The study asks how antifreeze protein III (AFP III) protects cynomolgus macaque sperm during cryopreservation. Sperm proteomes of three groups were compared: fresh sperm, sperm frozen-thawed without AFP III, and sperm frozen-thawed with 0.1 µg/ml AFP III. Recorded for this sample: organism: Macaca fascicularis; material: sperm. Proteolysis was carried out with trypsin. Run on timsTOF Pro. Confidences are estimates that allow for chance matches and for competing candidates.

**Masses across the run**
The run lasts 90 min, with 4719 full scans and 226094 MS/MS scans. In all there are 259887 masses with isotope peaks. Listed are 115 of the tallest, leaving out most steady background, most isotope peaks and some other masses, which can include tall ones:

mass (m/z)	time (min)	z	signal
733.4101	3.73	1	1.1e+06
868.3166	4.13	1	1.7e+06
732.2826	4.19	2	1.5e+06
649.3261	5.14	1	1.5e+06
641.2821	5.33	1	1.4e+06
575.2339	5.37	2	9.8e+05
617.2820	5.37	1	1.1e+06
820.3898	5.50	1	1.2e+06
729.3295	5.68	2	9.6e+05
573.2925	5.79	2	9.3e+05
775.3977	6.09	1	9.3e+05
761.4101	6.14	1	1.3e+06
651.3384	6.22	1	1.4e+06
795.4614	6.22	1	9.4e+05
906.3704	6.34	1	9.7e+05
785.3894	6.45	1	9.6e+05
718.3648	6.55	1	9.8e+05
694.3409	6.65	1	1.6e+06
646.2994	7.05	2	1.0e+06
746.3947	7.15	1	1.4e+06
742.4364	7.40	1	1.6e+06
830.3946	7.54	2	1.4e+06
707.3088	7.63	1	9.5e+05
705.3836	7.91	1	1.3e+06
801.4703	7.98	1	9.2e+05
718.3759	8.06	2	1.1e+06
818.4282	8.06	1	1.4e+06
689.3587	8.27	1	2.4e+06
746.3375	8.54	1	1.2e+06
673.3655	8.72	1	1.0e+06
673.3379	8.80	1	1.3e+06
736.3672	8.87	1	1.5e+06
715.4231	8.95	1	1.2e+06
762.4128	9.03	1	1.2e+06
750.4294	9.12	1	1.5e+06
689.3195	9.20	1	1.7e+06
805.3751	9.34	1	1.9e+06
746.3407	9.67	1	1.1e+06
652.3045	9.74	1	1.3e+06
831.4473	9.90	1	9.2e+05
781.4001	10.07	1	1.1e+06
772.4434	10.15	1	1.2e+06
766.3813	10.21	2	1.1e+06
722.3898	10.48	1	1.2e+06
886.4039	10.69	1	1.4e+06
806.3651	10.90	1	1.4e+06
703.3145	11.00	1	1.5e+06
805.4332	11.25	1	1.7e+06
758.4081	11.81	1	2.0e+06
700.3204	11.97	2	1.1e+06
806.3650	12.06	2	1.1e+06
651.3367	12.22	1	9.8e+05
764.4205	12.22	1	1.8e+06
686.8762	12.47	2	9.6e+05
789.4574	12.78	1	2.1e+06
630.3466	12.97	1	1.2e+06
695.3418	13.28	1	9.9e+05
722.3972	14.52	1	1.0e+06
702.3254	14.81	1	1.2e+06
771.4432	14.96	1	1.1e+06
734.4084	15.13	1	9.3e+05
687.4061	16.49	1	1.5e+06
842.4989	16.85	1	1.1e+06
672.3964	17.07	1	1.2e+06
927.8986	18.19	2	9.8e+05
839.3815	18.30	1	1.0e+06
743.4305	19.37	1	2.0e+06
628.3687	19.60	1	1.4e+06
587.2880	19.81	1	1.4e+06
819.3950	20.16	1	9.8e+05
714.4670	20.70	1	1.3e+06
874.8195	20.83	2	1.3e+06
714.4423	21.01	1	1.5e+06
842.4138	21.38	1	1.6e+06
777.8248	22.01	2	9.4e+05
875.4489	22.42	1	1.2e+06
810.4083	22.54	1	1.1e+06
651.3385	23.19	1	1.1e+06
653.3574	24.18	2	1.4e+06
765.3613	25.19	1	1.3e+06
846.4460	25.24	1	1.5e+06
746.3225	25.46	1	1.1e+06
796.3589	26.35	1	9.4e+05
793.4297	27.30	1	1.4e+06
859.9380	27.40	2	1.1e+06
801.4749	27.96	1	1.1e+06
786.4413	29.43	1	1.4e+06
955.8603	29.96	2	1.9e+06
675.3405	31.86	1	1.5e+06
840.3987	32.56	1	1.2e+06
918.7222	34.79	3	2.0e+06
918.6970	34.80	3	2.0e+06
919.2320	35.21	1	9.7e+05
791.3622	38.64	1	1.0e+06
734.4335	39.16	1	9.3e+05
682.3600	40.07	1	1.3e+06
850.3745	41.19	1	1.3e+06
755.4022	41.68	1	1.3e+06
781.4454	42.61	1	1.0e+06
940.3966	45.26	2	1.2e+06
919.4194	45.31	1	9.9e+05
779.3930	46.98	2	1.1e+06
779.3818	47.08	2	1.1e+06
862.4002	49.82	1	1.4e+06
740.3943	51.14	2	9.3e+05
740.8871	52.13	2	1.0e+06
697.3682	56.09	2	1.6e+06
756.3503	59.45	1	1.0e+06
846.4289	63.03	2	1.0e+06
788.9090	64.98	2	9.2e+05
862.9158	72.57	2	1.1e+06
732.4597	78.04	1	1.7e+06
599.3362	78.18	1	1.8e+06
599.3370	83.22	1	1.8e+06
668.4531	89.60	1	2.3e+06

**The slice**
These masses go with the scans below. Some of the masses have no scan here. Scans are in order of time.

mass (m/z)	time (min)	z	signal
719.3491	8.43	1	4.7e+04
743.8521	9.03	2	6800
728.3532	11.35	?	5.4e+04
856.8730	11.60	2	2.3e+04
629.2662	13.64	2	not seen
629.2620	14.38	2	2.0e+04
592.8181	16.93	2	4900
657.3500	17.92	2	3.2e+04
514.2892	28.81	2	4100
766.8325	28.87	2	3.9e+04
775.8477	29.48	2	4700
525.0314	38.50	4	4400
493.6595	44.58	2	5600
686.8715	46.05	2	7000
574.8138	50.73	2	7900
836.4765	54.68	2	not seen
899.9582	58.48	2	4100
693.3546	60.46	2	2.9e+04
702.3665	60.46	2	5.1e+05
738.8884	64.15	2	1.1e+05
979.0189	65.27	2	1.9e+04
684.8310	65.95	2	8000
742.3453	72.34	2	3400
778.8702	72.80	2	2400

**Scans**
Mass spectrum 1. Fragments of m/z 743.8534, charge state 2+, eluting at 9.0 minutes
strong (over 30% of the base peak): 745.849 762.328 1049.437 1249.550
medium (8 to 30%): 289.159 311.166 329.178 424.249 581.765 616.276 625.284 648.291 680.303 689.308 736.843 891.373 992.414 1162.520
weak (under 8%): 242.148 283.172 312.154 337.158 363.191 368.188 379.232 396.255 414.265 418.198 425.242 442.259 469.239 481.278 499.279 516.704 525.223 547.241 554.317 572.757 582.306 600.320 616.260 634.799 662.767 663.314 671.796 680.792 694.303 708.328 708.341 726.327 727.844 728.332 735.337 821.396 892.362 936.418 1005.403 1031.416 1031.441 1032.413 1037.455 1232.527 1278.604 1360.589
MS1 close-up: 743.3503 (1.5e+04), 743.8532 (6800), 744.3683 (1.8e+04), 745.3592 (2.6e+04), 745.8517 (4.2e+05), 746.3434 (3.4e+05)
Plausible peptides:
#1 AHQITDESLESTR [0.70]
Ions assigned: 337.158 [b3]; 363.191 [y3]; 648.291 [b12-NH3^2]; 708.341 [y12^2]; 735.337 [parent-NH3^2]; 821.396 [y7]; 936.418 [y8]; 1037.455 [y9]; 1278.604 [y11]

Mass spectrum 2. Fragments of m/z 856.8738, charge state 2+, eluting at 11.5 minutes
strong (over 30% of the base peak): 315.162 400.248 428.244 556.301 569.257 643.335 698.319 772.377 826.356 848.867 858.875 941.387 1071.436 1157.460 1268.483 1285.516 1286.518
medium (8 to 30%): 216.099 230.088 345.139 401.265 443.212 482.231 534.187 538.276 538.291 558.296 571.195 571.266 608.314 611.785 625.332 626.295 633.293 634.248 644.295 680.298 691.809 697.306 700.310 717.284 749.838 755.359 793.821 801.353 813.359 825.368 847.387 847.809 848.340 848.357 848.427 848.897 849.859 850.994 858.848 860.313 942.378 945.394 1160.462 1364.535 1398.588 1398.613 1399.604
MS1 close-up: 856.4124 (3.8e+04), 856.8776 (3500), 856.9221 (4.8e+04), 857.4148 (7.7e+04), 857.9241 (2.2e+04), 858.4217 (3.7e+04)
Plausible peptides:
#1 SQVLQSEDEQSSYGR [0.90]
Ions assigned: 216.099 [b2]; 315.162 [b3]; 345.139 [internal QSE]; 400.248 [a4]; 428.244 [b4]; 482.231 [y4]; 538.291 [b5-H2O]; 556.301 [b5]; 569.257 [y5]; 625.332 [b6-H2O]; 634.248 [y11-H2O^2]; 643.335 [b6]; 680.298 [y6-NH3]; 697.306 [y6]; 755.359 [b7-NH3]; 772.377 [b7]; 813.359 [y14^2]; 826.356 [y7]; 848.357 [parent-NH3^2]; 941.387 [y8]; 1157.460 [y10]; 1268.483 [y11-NH3]; 1285.516 [y11]; 1286.518 [y11 M+1]; 1398.613 [y12]; 1399.604 [y12 M+1]

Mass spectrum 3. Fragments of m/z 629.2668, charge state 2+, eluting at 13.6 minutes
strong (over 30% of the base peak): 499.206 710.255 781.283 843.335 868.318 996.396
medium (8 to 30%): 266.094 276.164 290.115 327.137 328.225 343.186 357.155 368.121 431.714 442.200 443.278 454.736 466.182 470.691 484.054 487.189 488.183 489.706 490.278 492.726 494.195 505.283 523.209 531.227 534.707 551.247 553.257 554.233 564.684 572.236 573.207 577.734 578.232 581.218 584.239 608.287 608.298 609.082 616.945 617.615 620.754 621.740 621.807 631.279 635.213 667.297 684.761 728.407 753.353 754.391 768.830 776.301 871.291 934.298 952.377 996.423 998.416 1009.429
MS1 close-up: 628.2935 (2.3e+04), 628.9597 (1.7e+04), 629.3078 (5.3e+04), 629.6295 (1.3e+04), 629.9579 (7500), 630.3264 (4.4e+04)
Plausible peptides:
#1 NFKSAEDC[Carbamidomethyl]MR [0.99]
Ions assigned: 466.182 [y3]; 489.706 [y8-H2O^2]; 572.236 [y9^2]; 581.218 [y4]; 620.754 [parent-NH3^2]; 710.255 [y5]; 781.283 [y6]; 868.318 [y7]; 952.377 [b8]; 996.423 [y8]

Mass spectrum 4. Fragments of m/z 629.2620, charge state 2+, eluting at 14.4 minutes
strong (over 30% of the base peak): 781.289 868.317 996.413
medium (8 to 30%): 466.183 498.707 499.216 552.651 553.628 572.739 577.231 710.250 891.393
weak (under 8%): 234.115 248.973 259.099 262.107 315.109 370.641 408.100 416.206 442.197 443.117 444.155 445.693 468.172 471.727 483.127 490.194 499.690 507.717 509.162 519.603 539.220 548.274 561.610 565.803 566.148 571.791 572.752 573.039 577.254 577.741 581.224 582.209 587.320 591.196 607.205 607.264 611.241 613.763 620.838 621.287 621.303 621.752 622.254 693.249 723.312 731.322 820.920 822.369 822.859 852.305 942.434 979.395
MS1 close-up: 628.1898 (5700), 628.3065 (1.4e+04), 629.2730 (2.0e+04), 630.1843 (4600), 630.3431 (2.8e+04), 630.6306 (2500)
Same precursor as scan 3. Shared peaks include scan 3's y3, y5, y6, y7 and y8.
Plausible peptides:
#1 NFKSAEDC[Carbamidomethyl]MR [0.99]
Ions assigned: 416.206 [internal KSAE]; 466.183 [y3]; 468.172 [b8-NH3^2]; 490.194 [y8-NH3^2]; 498.707 [y8^2]; 548.274 [b5]; 710.250 [y5]; 781.289 [y6]; 868.317 [y7]; 979.395 [y8-NH3]; 996.413 [y8]

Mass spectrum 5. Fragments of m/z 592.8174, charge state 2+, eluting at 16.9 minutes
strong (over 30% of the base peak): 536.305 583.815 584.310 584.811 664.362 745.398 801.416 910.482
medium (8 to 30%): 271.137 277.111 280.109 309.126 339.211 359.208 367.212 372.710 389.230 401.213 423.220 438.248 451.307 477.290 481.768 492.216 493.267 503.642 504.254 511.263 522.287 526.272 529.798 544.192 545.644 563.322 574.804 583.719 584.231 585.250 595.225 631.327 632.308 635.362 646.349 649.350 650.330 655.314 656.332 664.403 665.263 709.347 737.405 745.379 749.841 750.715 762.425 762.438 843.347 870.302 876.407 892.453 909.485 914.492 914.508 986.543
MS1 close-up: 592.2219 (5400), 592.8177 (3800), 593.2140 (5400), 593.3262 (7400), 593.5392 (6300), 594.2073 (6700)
Plausible peptides:
#1 QAALHQLFEK [0.99]
Ions assigned: 271.137 [b3]; 372.710 [b7-H2O^2]; 401.213 [y6^2]; 423.220 [y3]; 493.267 [y8^2]; 504.254 [b5-NH3]; 511.263 [b9-NH3^2]; 526.272 [internal HQLF]; 536.305 [y4]; 583.815 [parent-H2O^2]; 584.310 [parent-NH3^2]; 584.811 [parent-NH3^2 M+1]; 631.327 [b6-H2O]; 632.308 [b6-NH3]; 646.349 [y5-H2O]; 649.350 [b6]; 664.362 [y5]; 745.398 [b7-NH3]; 762.425 [b7]; 801.416 [y6]; 892.453 [b8-NH3]; 909.485 [b8]; 914.508 [y7]

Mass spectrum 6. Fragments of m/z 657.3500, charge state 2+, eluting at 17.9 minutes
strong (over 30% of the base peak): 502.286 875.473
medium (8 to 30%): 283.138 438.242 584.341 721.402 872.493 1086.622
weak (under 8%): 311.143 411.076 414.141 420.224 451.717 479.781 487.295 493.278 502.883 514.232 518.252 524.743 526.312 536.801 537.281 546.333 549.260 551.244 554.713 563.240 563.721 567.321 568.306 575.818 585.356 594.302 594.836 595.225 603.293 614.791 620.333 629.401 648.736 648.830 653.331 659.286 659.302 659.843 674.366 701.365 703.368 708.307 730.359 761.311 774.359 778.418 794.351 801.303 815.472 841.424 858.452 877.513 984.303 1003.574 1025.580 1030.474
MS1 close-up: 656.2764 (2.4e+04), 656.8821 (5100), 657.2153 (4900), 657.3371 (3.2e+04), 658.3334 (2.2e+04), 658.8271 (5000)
Plausible peptides:
#1 YFKPGHPQALR [0.99]
Ions assigned: 283.138 [a2]; 311.143 [b2]; 438.242 [y8^2]; 487.295 [y4]; 502.286 [y9^2]; 567.321 [y5-NH3]; 575.818 [y10^2]; 584.341 [y5]; 648.830 [parent-NH3^2]; 721.402 [y6]; 730.359 [b6]; 778.418 [y7]; 858.452 [y8-NH3]; 875.473 [y8]; 1003.574 [y9]

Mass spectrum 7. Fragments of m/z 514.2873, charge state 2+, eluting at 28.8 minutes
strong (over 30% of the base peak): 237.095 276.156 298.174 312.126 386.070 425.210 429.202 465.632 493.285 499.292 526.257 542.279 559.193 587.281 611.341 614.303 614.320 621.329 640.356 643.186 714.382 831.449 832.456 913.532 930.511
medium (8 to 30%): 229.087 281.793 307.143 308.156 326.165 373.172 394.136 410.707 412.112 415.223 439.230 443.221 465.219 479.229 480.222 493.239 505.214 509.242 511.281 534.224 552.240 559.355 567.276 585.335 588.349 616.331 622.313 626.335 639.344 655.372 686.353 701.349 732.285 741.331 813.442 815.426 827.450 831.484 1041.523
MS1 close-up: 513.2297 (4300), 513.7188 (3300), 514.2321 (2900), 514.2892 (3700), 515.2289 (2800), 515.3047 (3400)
Plausible peptides:
#1 PVTNNLLEK [0.99]
Ions assigned: 276.156 [y2]; 298.174 [b3]; 443.221 [internal TNNL]; 509.242 [b5-NH3]; 526.257 [b5]; 621.329 [b6-H2O]; 622.313 [b6-NH3]; 639.344 [b6]; 813.442 [y7-H2O]; 831.449 [y7]; 930.511 [y8]

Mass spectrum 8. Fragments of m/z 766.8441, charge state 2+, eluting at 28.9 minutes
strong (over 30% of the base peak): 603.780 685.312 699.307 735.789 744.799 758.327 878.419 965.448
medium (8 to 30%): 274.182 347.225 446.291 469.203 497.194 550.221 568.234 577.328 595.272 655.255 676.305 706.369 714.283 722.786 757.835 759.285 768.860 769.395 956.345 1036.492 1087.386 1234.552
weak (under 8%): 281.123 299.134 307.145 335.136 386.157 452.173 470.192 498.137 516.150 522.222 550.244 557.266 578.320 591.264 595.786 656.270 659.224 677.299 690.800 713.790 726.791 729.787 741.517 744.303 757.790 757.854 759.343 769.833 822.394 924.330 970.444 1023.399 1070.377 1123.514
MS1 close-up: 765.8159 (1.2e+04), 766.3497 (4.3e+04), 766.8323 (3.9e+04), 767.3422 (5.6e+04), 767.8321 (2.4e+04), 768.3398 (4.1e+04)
Plausible peptides:
#1 YYT[Dehydrated]SASGDEMVSLK [0.85]
Ions assigned: 299.134 [a2]; 347.225 [y3]; 446.291 [y4]; 469.203 [a4]; 497.194 [b4]; 550.221 [b5-H2O]; 568.234 [b5]; 577.328 [y5]; 595.272 [y12-NH3^2]; 603.780 [y12^2]; 655.255 [b6]; 676.305 [y13-H2O^2]; 685.312 [y13^2]; 706.369 [y6]; 757.835 [parent-H2O^2]; 758.327 [parent-NH3^2]; 878.419 [y8]; 956.345 [b9]; 965.448 [y9]; 1036.492 [y10]; 1087.386 [b10]; 1123.514 [y11]

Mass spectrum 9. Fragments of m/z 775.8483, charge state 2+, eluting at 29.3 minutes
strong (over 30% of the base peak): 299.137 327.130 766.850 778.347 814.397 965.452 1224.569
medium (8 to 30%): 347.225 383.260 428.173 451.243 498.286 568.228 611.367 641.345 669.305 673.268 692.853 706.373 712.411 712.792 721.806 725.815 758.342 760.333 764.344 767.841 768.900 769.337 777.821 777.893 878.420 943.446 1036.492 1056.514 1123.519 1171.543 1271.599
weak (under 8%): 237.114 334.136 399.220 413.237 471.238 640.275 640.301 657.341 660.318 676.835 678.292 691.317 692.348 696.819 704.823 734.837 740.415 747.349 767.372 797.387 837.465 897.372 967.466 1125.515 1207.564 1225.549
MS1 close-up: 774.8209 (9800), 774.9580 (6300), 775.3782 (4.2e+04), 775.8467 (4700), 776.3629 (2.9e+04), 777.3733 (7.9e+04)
Against scan 8, the neutral mass is about 18.01 Da heavier. Shared peaks include scan 8's y3, y6, y8, y9, y10 and y11.
Plausible peptides:
#1 YYTSASGDEMVSLK [0.99]
Ions assigned: 299.137 [a2]; 327.130 [b2]; 347.225 [y3]; 428.173 [b3]; 706.373 [y6]; 766.850 [parent-H2O^2]; 878.420 [y8]; 965.452 [y9]; 1036.492 [y10]; 1123.519 [y11]; 1224.569 [y12]

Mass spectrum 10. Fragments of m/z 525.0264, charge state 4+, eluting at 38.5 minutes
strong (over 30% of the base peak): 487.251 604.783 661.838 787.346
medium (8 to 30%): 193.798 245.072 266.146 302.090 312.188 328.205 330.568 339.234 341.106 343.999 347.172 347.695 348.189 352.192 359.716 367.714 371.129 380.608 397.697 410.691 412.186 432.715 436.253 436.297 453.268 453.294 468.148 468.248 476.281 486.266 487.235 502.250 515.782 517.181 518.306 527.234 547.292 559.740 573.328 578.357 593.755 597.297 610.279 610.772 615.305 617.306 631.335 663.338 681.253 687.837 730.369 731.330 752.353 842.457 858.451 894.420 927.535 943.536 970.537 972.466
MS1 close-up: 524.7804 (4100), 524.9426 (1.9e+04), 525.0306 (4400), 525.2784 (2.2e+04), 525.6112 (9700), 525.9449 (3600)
Plausible peptides:
#1 NLKPIKPMQFLGDEET[Dehydrated]VR [0.25]
#2 NLKPIKPMQFLGDEE[Dehydrated]TVR [0.10]
Ions assigned for the first candidate: 436.253 [b4-NH3]; 453.268 [b8-NH3^2]; 468.248 [y4-H2O]; 486.266 [y4]; 597.297 [y5-H2O]; 615.305 [y5]; 787.346 [y7]

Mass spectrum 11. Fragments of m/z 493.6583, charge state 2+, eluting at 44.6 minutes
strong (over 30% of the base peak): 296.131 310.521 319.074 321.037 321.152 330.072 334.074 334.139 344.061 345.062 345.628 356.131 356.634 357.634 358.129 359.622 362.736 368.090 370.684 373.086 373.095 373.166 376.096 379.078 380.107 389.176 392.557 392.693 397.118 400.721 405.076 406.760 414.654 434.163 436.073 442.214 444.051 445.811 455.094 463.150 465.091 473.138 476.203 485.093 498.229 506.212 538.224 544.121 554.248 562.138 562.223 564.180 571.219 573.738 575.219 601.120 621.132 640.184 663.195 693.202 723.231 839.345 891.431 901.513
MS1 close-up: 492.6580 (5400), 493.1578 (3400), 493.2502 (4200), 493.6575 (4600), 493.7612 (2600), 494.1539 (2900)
Plausible peptides: no confident match

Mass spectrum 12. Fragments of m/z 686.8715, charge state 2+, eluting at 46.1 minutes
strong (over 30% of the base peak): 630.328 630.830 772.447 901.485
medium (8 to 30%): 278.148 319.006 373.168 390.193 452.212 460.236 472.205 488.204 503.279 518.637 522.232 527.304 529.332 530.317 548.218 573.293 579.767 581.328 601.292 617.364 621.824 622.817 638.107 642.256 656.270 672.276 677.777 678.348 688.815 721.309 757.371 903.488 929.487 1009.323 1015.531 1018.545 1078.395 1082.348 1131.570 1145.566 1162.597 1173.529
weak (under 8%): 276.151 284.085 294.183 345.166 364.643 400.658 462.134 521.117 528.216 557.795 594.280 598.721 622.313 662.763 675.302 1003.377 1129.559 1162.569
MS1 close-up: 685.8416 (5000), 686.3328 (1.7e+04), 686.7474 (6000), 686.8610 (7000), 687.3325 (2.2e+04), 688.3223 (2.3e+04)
Plausible peptides:
#1 LPFNEGVILNEK [0.99]
Ions assigned: 276.151 [y2]; 373.168 [y3-NH3]; 390.193 [y3]; 503.279 [y4]; 573.293 [y10-NH3^2]; 601.292 [b5]; 630.328 [y11^2]; 772.447 [y7]; 901.485 [y8]; 1015.531 [y9]; 1145.566 [y10-NH3]; 1162.597 [y10]

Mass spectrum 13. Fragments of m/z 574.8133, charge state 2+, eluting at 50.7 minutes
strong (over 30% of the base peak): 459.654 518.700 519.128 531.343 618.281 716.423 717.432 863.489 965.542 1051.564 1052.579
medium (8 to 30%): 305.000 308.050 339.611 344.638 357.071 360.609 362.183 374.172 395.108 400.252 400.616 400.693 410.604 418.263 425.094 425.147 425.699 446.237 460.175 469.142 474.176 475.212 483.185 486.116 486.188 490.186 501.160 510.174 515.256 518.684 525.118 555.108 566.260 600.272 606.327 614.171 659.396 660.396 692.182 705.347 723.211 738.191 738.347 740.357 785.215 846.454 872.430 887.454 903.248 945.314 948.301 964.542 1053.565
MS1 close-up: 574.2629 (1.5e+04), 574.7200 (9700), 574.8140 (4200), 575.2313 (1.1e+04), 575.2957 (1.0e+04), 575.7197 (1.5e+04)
Plausible peptides:
#1 PSTFGQLSALK [0.99]
Ions assigned: 400.252 [y4-H2O]; 418.263 [y4]; 446.237 [internal FGQL]; 531.343 [y5]; 600.272 [b6-H2O]; 618.281 [b6]; 659.396 [y6]; 716.423 [y7]; 846.454 [y8-NH3]; 863.489 [y8]; 964.542 [y9]; 1051.564 [y10]

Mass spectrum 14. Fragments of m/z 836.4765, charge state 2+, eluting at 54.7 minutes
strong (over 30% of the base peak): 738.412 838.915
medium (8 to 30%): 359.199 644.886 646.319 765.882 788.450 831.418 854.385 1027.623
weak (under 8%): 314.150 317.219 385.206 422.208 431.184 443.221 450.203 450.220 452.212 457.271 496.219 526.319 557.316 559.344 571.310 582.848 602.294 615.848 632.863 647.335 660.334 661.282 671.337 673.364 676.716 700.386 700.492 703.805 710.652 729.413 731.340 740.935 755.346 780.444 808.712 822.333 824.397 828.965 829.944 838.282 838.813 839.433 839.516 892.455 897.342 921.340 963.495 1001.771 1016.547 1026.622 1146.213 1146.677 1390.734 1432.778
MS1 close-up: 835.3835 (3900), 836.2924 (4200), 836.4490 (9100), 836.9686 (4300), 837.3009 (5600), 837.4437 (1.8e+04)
Plausible peptides: unidentified

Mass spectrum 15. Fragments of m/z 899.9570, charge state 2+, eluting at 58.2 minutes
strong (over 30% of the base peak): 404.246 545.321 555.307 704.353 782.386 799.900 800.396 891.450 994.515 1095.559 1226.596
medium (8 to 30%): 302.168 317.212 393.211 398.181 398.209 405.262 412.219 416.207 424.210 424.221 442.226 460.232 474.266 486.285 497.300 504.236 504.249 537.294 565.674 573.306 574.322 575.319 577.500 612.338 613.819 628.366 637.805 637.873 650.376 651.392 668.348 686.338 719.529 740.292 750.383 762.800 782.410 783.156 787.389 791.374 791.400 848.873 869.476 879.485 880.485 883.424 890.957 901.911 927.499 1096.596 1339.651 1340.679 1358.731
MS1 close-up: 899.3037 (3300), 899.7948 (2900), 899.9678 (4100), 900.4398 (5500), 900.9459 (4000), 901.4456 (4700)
Plausible peptides:
#1 SITGTLMTDTQFVSAVK [0.99]
Ions assigned: 302.168 [b3]; 317.212 [y3]; 404.246 [y4]; 442.226 [b5-H2O]; 460.232 [b5]; 486.285 [y5-NH3]; 555.307 [b6-H2O]; 650.376 [y6]; 686.338 [b7-H2O]; 704.353 [b7]; 787.389 [b8-H2O]; 799.900 [y15^2]; 879.485 [y8]; 890.957 [parent-H2O^2]; 891.450 [parent-NH3^2]; 994.515 [y9]; 1095.559 [y10]; 1226.596 [y11]

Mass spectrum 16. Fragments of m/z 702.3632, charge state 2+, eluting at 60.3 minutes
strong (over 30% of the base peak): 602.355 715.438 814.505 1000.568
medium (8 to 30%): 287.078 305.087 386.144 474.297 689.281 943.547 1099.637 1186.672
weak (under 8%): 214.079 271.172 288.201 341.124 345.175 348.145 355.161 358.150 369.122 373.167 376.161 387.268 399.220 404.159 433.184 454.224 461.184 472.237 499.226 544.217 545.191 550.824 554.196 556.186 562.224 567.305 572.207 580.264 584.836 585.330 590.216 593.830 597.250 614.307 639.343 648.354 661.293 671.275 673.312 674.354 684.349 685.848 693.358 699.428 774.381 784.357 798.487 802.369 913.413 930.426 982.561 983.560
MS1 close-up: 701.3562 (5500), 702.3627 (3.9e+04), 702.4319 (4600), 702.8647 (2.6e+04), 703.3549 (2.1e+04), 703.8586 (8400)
Plausible peptides:
#1 GC[Carbamidomethyl]SVGEVLQSVLR [0.99]
Ions assigned: 271.172 [y2-NH3]; 287.078 [b3-H2O]; 288.201 [y2]; 305.087 [b3]; 373.167 [internal SVGE]; 376.161 [a4]; 386.144 [b4-H2O]; 387.268 [y3]; 399.220 [internal GEVL]; 404.159 [b4]; 433.184 [a5]; 461.184 [b5]; 474.297 [y4]; 562.224 [a6]; 572.207 [b6-H2O]; 584.836 [y11-H2O^2]; 585.330 [y5-NH3]; 590.216 [b6]; 593.830 [y11^2]; 602.355 [y5]; 661.293 [a7]; 671.275 [b7-H2O]; 689.281 [b7]; 693.358 [parent-H2O^2]; 715.438 [y6]; 784.357 [b8-H2O]; 802.369 [b8]; 814.505 [y7]; 913.413 [b9-NH3]; 930.426 [b9]; 943.547 [y8]; 982.561 [y9-H2O]; 1000.568 [y9]; 1099.637 [y10]; 1186.672 [y11]

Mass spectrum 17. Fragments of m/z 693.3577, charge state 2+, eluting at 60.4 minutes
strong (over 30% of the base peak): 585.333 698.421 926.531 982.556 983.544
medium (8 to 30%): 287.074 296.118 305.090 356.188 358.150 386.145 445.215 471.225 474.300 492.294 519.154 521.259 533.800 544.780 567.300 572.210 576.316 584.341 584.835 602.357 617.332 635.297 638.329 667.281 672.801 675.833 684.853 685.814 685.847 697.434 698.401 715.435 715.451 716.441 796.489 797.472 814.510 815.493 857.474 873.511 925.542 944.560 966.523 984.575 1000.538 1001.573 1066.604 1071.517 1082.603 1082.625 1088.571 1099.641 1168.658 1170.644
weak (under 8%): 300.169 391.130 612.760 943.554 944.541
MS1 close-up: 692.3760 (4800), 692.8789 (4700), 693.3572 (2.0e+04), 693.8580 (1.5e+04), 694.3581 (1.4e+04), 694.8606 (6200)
Compared with scan 16, this peptide measures about 18.01 Da lighter. Recurring here: scan 16's b3, y4, y5 and y7. Moved by the same mass, divided by the ion's charge: that scan's b6 to 572.210, y8 to 925.542, y9 to 982.556, y11 to 1168.658, y11^2 to 584.835.
Plausible peptides:
#1 GC[Carbamidomethyl]SVGE[Dehydrated]VLQSVLR [0.85]
Ions assigned: 305.090 [b3]; 386.145 [b4-H2O]; 474.300 [y4]; 572.210 [b6]; 576.316 [y11-NH3^2]; 584.835 [y11^2]; 585.333 [y5-NH3]; 602.357 [y5]; 684.853 [parent-NH3^2]; 697.434 [y6-H2O]; 698.421 [y6-NH3]; 814.510 [y7]; 925.542 [y8]; 982.556 [y9]; 1168.658 [y11]

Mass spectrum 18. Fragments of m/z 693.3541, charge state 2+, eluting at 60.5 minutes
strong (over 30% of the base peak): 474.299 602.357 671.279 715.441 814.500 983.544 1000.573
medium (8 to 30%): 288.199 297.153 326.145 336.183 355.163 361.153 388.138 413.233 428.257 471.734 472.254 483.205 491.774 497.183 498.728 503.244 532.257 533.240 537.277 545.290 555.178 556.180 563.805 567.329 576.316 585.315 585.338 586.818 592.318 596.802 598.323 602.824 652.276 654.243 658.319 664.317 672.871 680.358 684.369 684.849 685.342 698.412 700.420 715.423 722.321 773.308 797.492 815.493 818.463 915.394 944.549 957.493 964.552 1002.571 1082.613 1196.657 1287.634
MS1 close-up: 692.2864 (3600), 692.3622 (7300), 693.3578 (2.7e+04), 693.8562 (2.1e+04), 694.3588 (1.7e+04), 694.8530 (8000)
Same precursor as scan 17 and at about the same time. A modification may sit on another residue here, which would move the fragments between the two sites. Recurring here: scan 17's y4, y5 and y7.
Plausible peptides:
#1 GC[Carbamidomethyl]S[Dehydrated]VGEVLQSVLR [0.85]
Ions assigned: 288.199 [y2]; 474.299 [y4]; 576.316 [y11-NH3^2]; 585.338 [y5-NH3]; 602.357 [y5]; 671.279 [b7]; 684.849 [parent-NH3^2]; 698.412 [y6-NH3]; 715.441 [y6]; 797.492 [y7-NH3]; 814.500 [y7]; 983.544 [y9-NH3]; 1000.573 [y9]; 1082.613 [y10-NH3]

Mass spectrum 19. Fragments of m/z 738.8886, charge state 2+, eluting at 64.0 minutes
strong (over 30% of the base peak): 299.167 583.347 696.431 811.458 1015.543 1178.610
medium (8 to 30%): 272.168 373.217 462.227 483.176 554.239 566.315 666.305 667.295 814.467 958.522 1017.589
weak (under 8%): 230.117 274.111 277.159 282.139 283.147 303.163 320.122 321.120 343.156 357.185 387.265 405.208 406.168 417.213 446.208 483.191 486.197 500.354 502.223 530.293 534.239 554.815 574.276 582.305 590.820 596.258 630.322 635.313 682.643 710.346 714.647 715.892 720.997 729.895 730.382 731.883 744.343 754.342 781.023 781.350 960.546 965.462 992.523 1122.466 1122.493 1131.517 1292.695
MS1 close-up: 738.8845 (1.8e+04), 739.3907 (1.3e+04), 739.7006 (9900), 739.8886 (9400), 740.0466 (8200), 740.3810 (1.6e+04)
Plausible peptides:
#1 NALYGFDIPLTPR [0.99]
Ions assigned: 272.168 [y2]; 282.139 [b3-NH3]; 299.167 [b3]; 320.122 [internal GFD]; 373.217 [y3]; 405.208 [internal ALYG]; 462.227 [b4]; 502.223 [b5-NH3]; 583.347 [y5]; 696.431 [y6]; 811.458 [y7]; 958.522 [y8]; 1015.543 [y9]; 1178.610 [y10]

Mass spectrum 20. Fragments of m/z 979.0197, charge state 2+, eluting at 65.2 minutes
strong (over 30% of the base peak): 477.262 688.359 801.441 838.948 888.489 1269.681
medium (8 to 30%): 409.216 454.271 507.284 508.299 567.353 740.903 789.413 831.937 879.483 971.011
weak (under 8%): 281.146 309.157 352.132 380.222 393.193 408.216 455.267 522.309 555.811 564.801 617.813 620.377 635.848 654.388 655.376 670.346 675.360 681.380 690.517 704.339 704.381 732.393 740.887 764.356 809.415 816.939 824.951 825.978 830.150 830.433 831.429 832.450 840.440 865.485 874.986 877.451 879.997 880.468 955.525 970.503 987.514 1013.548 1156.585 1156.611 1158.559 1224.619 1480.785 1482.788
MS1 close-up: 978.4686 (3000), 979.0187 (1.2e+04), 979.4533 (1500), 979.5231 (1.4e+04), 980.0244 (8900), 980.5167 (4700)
Plausible peptides:
#1 RTPVLSSQTWLPNPVVY [0.99]
Ions assigned: 281.146 [y2]; 380.222 [y3]; 454.271 [b4]; 477.262 [y4]; 507.284 [internal PNPVV]; 567.353 [b5]; 654.388 [b6]; 675.360 [b12-NH3^2]; 688.359 [y6]; 732.393 [b13-NH3^2]; 740.903 [b13^2]; 789.413 [b14^2]; 801.441 [y7]; 830.433 [b15-NH3^2]; 838.948 [b15^2]; 879.483 [b16-H2O^2]; 888.489 [b16^2]; 970.503 [parent-NH3^2]; 971.011 [parent-NH3^2 M+1]; 987.514 [y8]; 1156.611 [b10]; 1269.681 [b11]; 1480.785 [b13]

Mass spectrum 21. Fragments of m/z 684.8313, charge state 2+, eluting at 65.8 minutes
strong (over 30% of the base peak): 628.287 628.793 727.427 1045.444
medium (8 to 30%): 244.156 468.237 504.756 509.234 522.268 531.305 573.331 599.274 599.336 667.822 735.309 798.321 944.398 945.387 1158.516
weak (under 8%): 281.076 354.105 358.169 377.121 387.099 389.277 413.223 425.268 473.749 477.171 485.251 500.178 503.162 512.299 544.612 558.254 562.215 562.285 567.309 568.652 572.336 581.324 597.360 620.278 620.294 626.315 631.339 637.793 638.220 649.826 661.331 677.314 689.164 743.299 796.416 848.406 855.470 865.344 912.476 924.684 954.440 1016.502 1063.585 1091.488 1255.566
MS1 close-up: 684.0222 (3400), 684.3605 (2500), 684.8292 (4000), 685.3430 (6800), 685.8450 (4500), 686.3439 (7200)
Plausible peptides:
#1 LPLTFC[Carbamidomethyl]DMFPK [0.99]
Ions assigned: 425.268 [b4]; 522.268 [y4]; 572.336 [b5]; 628.287 [y10^2]; 628.793 [y10^2 M+1]; 1045.444 [y8]; 1158.516 [y9]; 1255.566 [y10]

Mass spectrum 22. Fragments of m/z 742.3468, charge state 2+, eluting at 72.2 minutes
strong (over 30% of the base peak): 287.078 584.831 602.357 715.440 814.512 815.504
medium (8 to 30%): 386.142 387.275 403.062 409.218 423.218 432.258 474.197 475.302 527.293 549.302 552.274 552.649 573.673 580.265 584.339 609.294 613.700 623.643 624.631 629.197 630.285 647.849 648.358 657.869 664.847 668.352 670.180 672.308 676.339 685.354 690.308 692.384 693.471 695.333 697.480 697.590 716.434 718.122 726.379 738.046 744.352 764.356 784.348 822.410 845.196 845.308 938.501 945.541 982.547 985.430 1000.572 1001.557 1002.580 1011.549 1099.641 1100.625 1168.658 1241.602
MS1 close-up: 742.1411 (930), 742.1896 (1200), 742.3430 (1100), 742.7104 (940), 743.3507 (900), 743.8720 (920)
Compared with scan 16, this peptide measures about 79.97 Da heavier. Recurring here: that scan's y5, y6, y7, y9 and y10. Moved by the same mass: scan 16's b6 to 670.180.
Plausible peptides:
#1 GC[Carbamidomethyl]S[Phospho]VGEVLQSVLR [0.99]
Ions assigned: 287.078 [b3-H3PO4]; 386.142 [b4-H3PO4]; 584.831 [y11-H3PO4^2]; 602.357 [y5]; 664.847 [y12-H3PO4^2]; 670.180 [b6]; 715.440 [y6]; 814.512 [y7]; 1000.572 [y9]; 1099.641 [y10]; 1168.658 [y11-H3PO4]

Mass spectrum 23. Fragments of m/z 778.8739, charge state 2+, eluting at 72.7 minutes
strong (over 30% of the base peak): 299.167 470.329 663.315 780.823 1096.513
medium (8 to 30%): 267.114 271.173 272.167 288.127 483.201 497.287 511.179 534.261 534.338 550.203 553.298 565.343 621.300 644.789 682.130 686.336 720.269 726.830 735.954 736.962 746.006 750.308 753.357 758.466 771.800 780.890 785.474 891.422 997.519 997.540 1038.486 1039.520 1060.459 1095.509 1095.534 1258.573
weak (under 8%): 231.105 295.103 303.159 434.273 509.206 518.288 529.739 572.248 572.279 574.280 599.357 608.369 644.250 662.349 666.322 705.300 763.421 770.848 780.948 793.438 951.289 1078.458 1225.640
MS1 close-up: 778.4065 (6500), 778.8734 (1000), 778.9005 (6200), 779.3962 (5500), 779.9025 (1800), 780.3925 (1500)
Compared with scan 19, the neutral mass is about 79.97 Da heavier. The peaks in common include scan 19's b3 and y2. Shifted by that mass: that scan's y5 to 663.315, y7 to 891.422, y8 to 1038.486, y9 to 1095.534, y10 to 1258.573.
Plausible peptides:
#1 NALYGFDIPLT[Phospho]PR [0.98]
Ions assigned: 271.173 [a3]; 272.167 [y2]; 299.167 [b3]; 565.343 [y5-H3PO4]; 663.315 [y5]; 666.322 [b6]; 686.336 [y11^2]; 793.438 [y7-H3PO4]; 891.422 [y7]; 997.540 [y9-H3PO4]; 1038.486 [y8]; 1095.534 [y9]; 1258.573 [y10]

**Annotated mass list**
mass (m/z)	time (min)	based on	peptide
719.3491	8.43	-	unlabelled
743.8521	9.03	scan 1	AHQITDESLESTR (uncertain)
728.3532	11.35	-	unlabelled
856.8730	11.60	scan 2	SQVLQSEDEQSSYGR
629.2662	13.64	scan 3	NFKSAEDC[Carbamidomethyl]MR
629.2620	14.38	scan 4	NFKSAEDC[Carbamidomethyl]MR
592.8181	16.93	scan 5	QAALHQLFEK
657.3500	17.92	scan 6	YFKPGHPQALR
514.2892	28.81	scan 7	PVTNNLLEK
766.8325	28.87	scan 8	YYT[Dehydrated]SASGDEMVSLK
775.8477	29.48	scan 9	YYTSASGDEMVSLK
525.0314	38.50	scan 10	NLKPIKPMQFLGDEET[Dehydrated]VR (only a guess)
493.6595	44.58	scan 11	unlabelled
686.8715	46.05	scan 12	LPFNEGVILNEK
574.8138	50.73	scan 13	PSTFGQLSALK
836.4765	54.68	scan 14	unlabelled
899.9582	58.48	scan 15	SITGTLMTDTQFVSAVK
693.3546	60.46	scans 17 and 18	GC[Carbamidomethyl]S[Dehydrated]VGEVLQSVLR
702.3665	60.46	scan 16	GC[Carbamidomethyl]SVGEVLQSVLR
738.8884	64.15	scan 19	NALYGFDIPLTPR
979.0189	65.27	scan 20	RTPVLSSQTWLPNPVVY
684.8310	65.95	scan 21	LPLTFC[Carbamidomethyl]DMFPK
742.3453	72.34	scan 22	GC[Carbamidomethyl]S[Phospho]VGEVLQSVLR
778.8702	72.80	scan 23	NALYGFDIPLT[Phospho]PR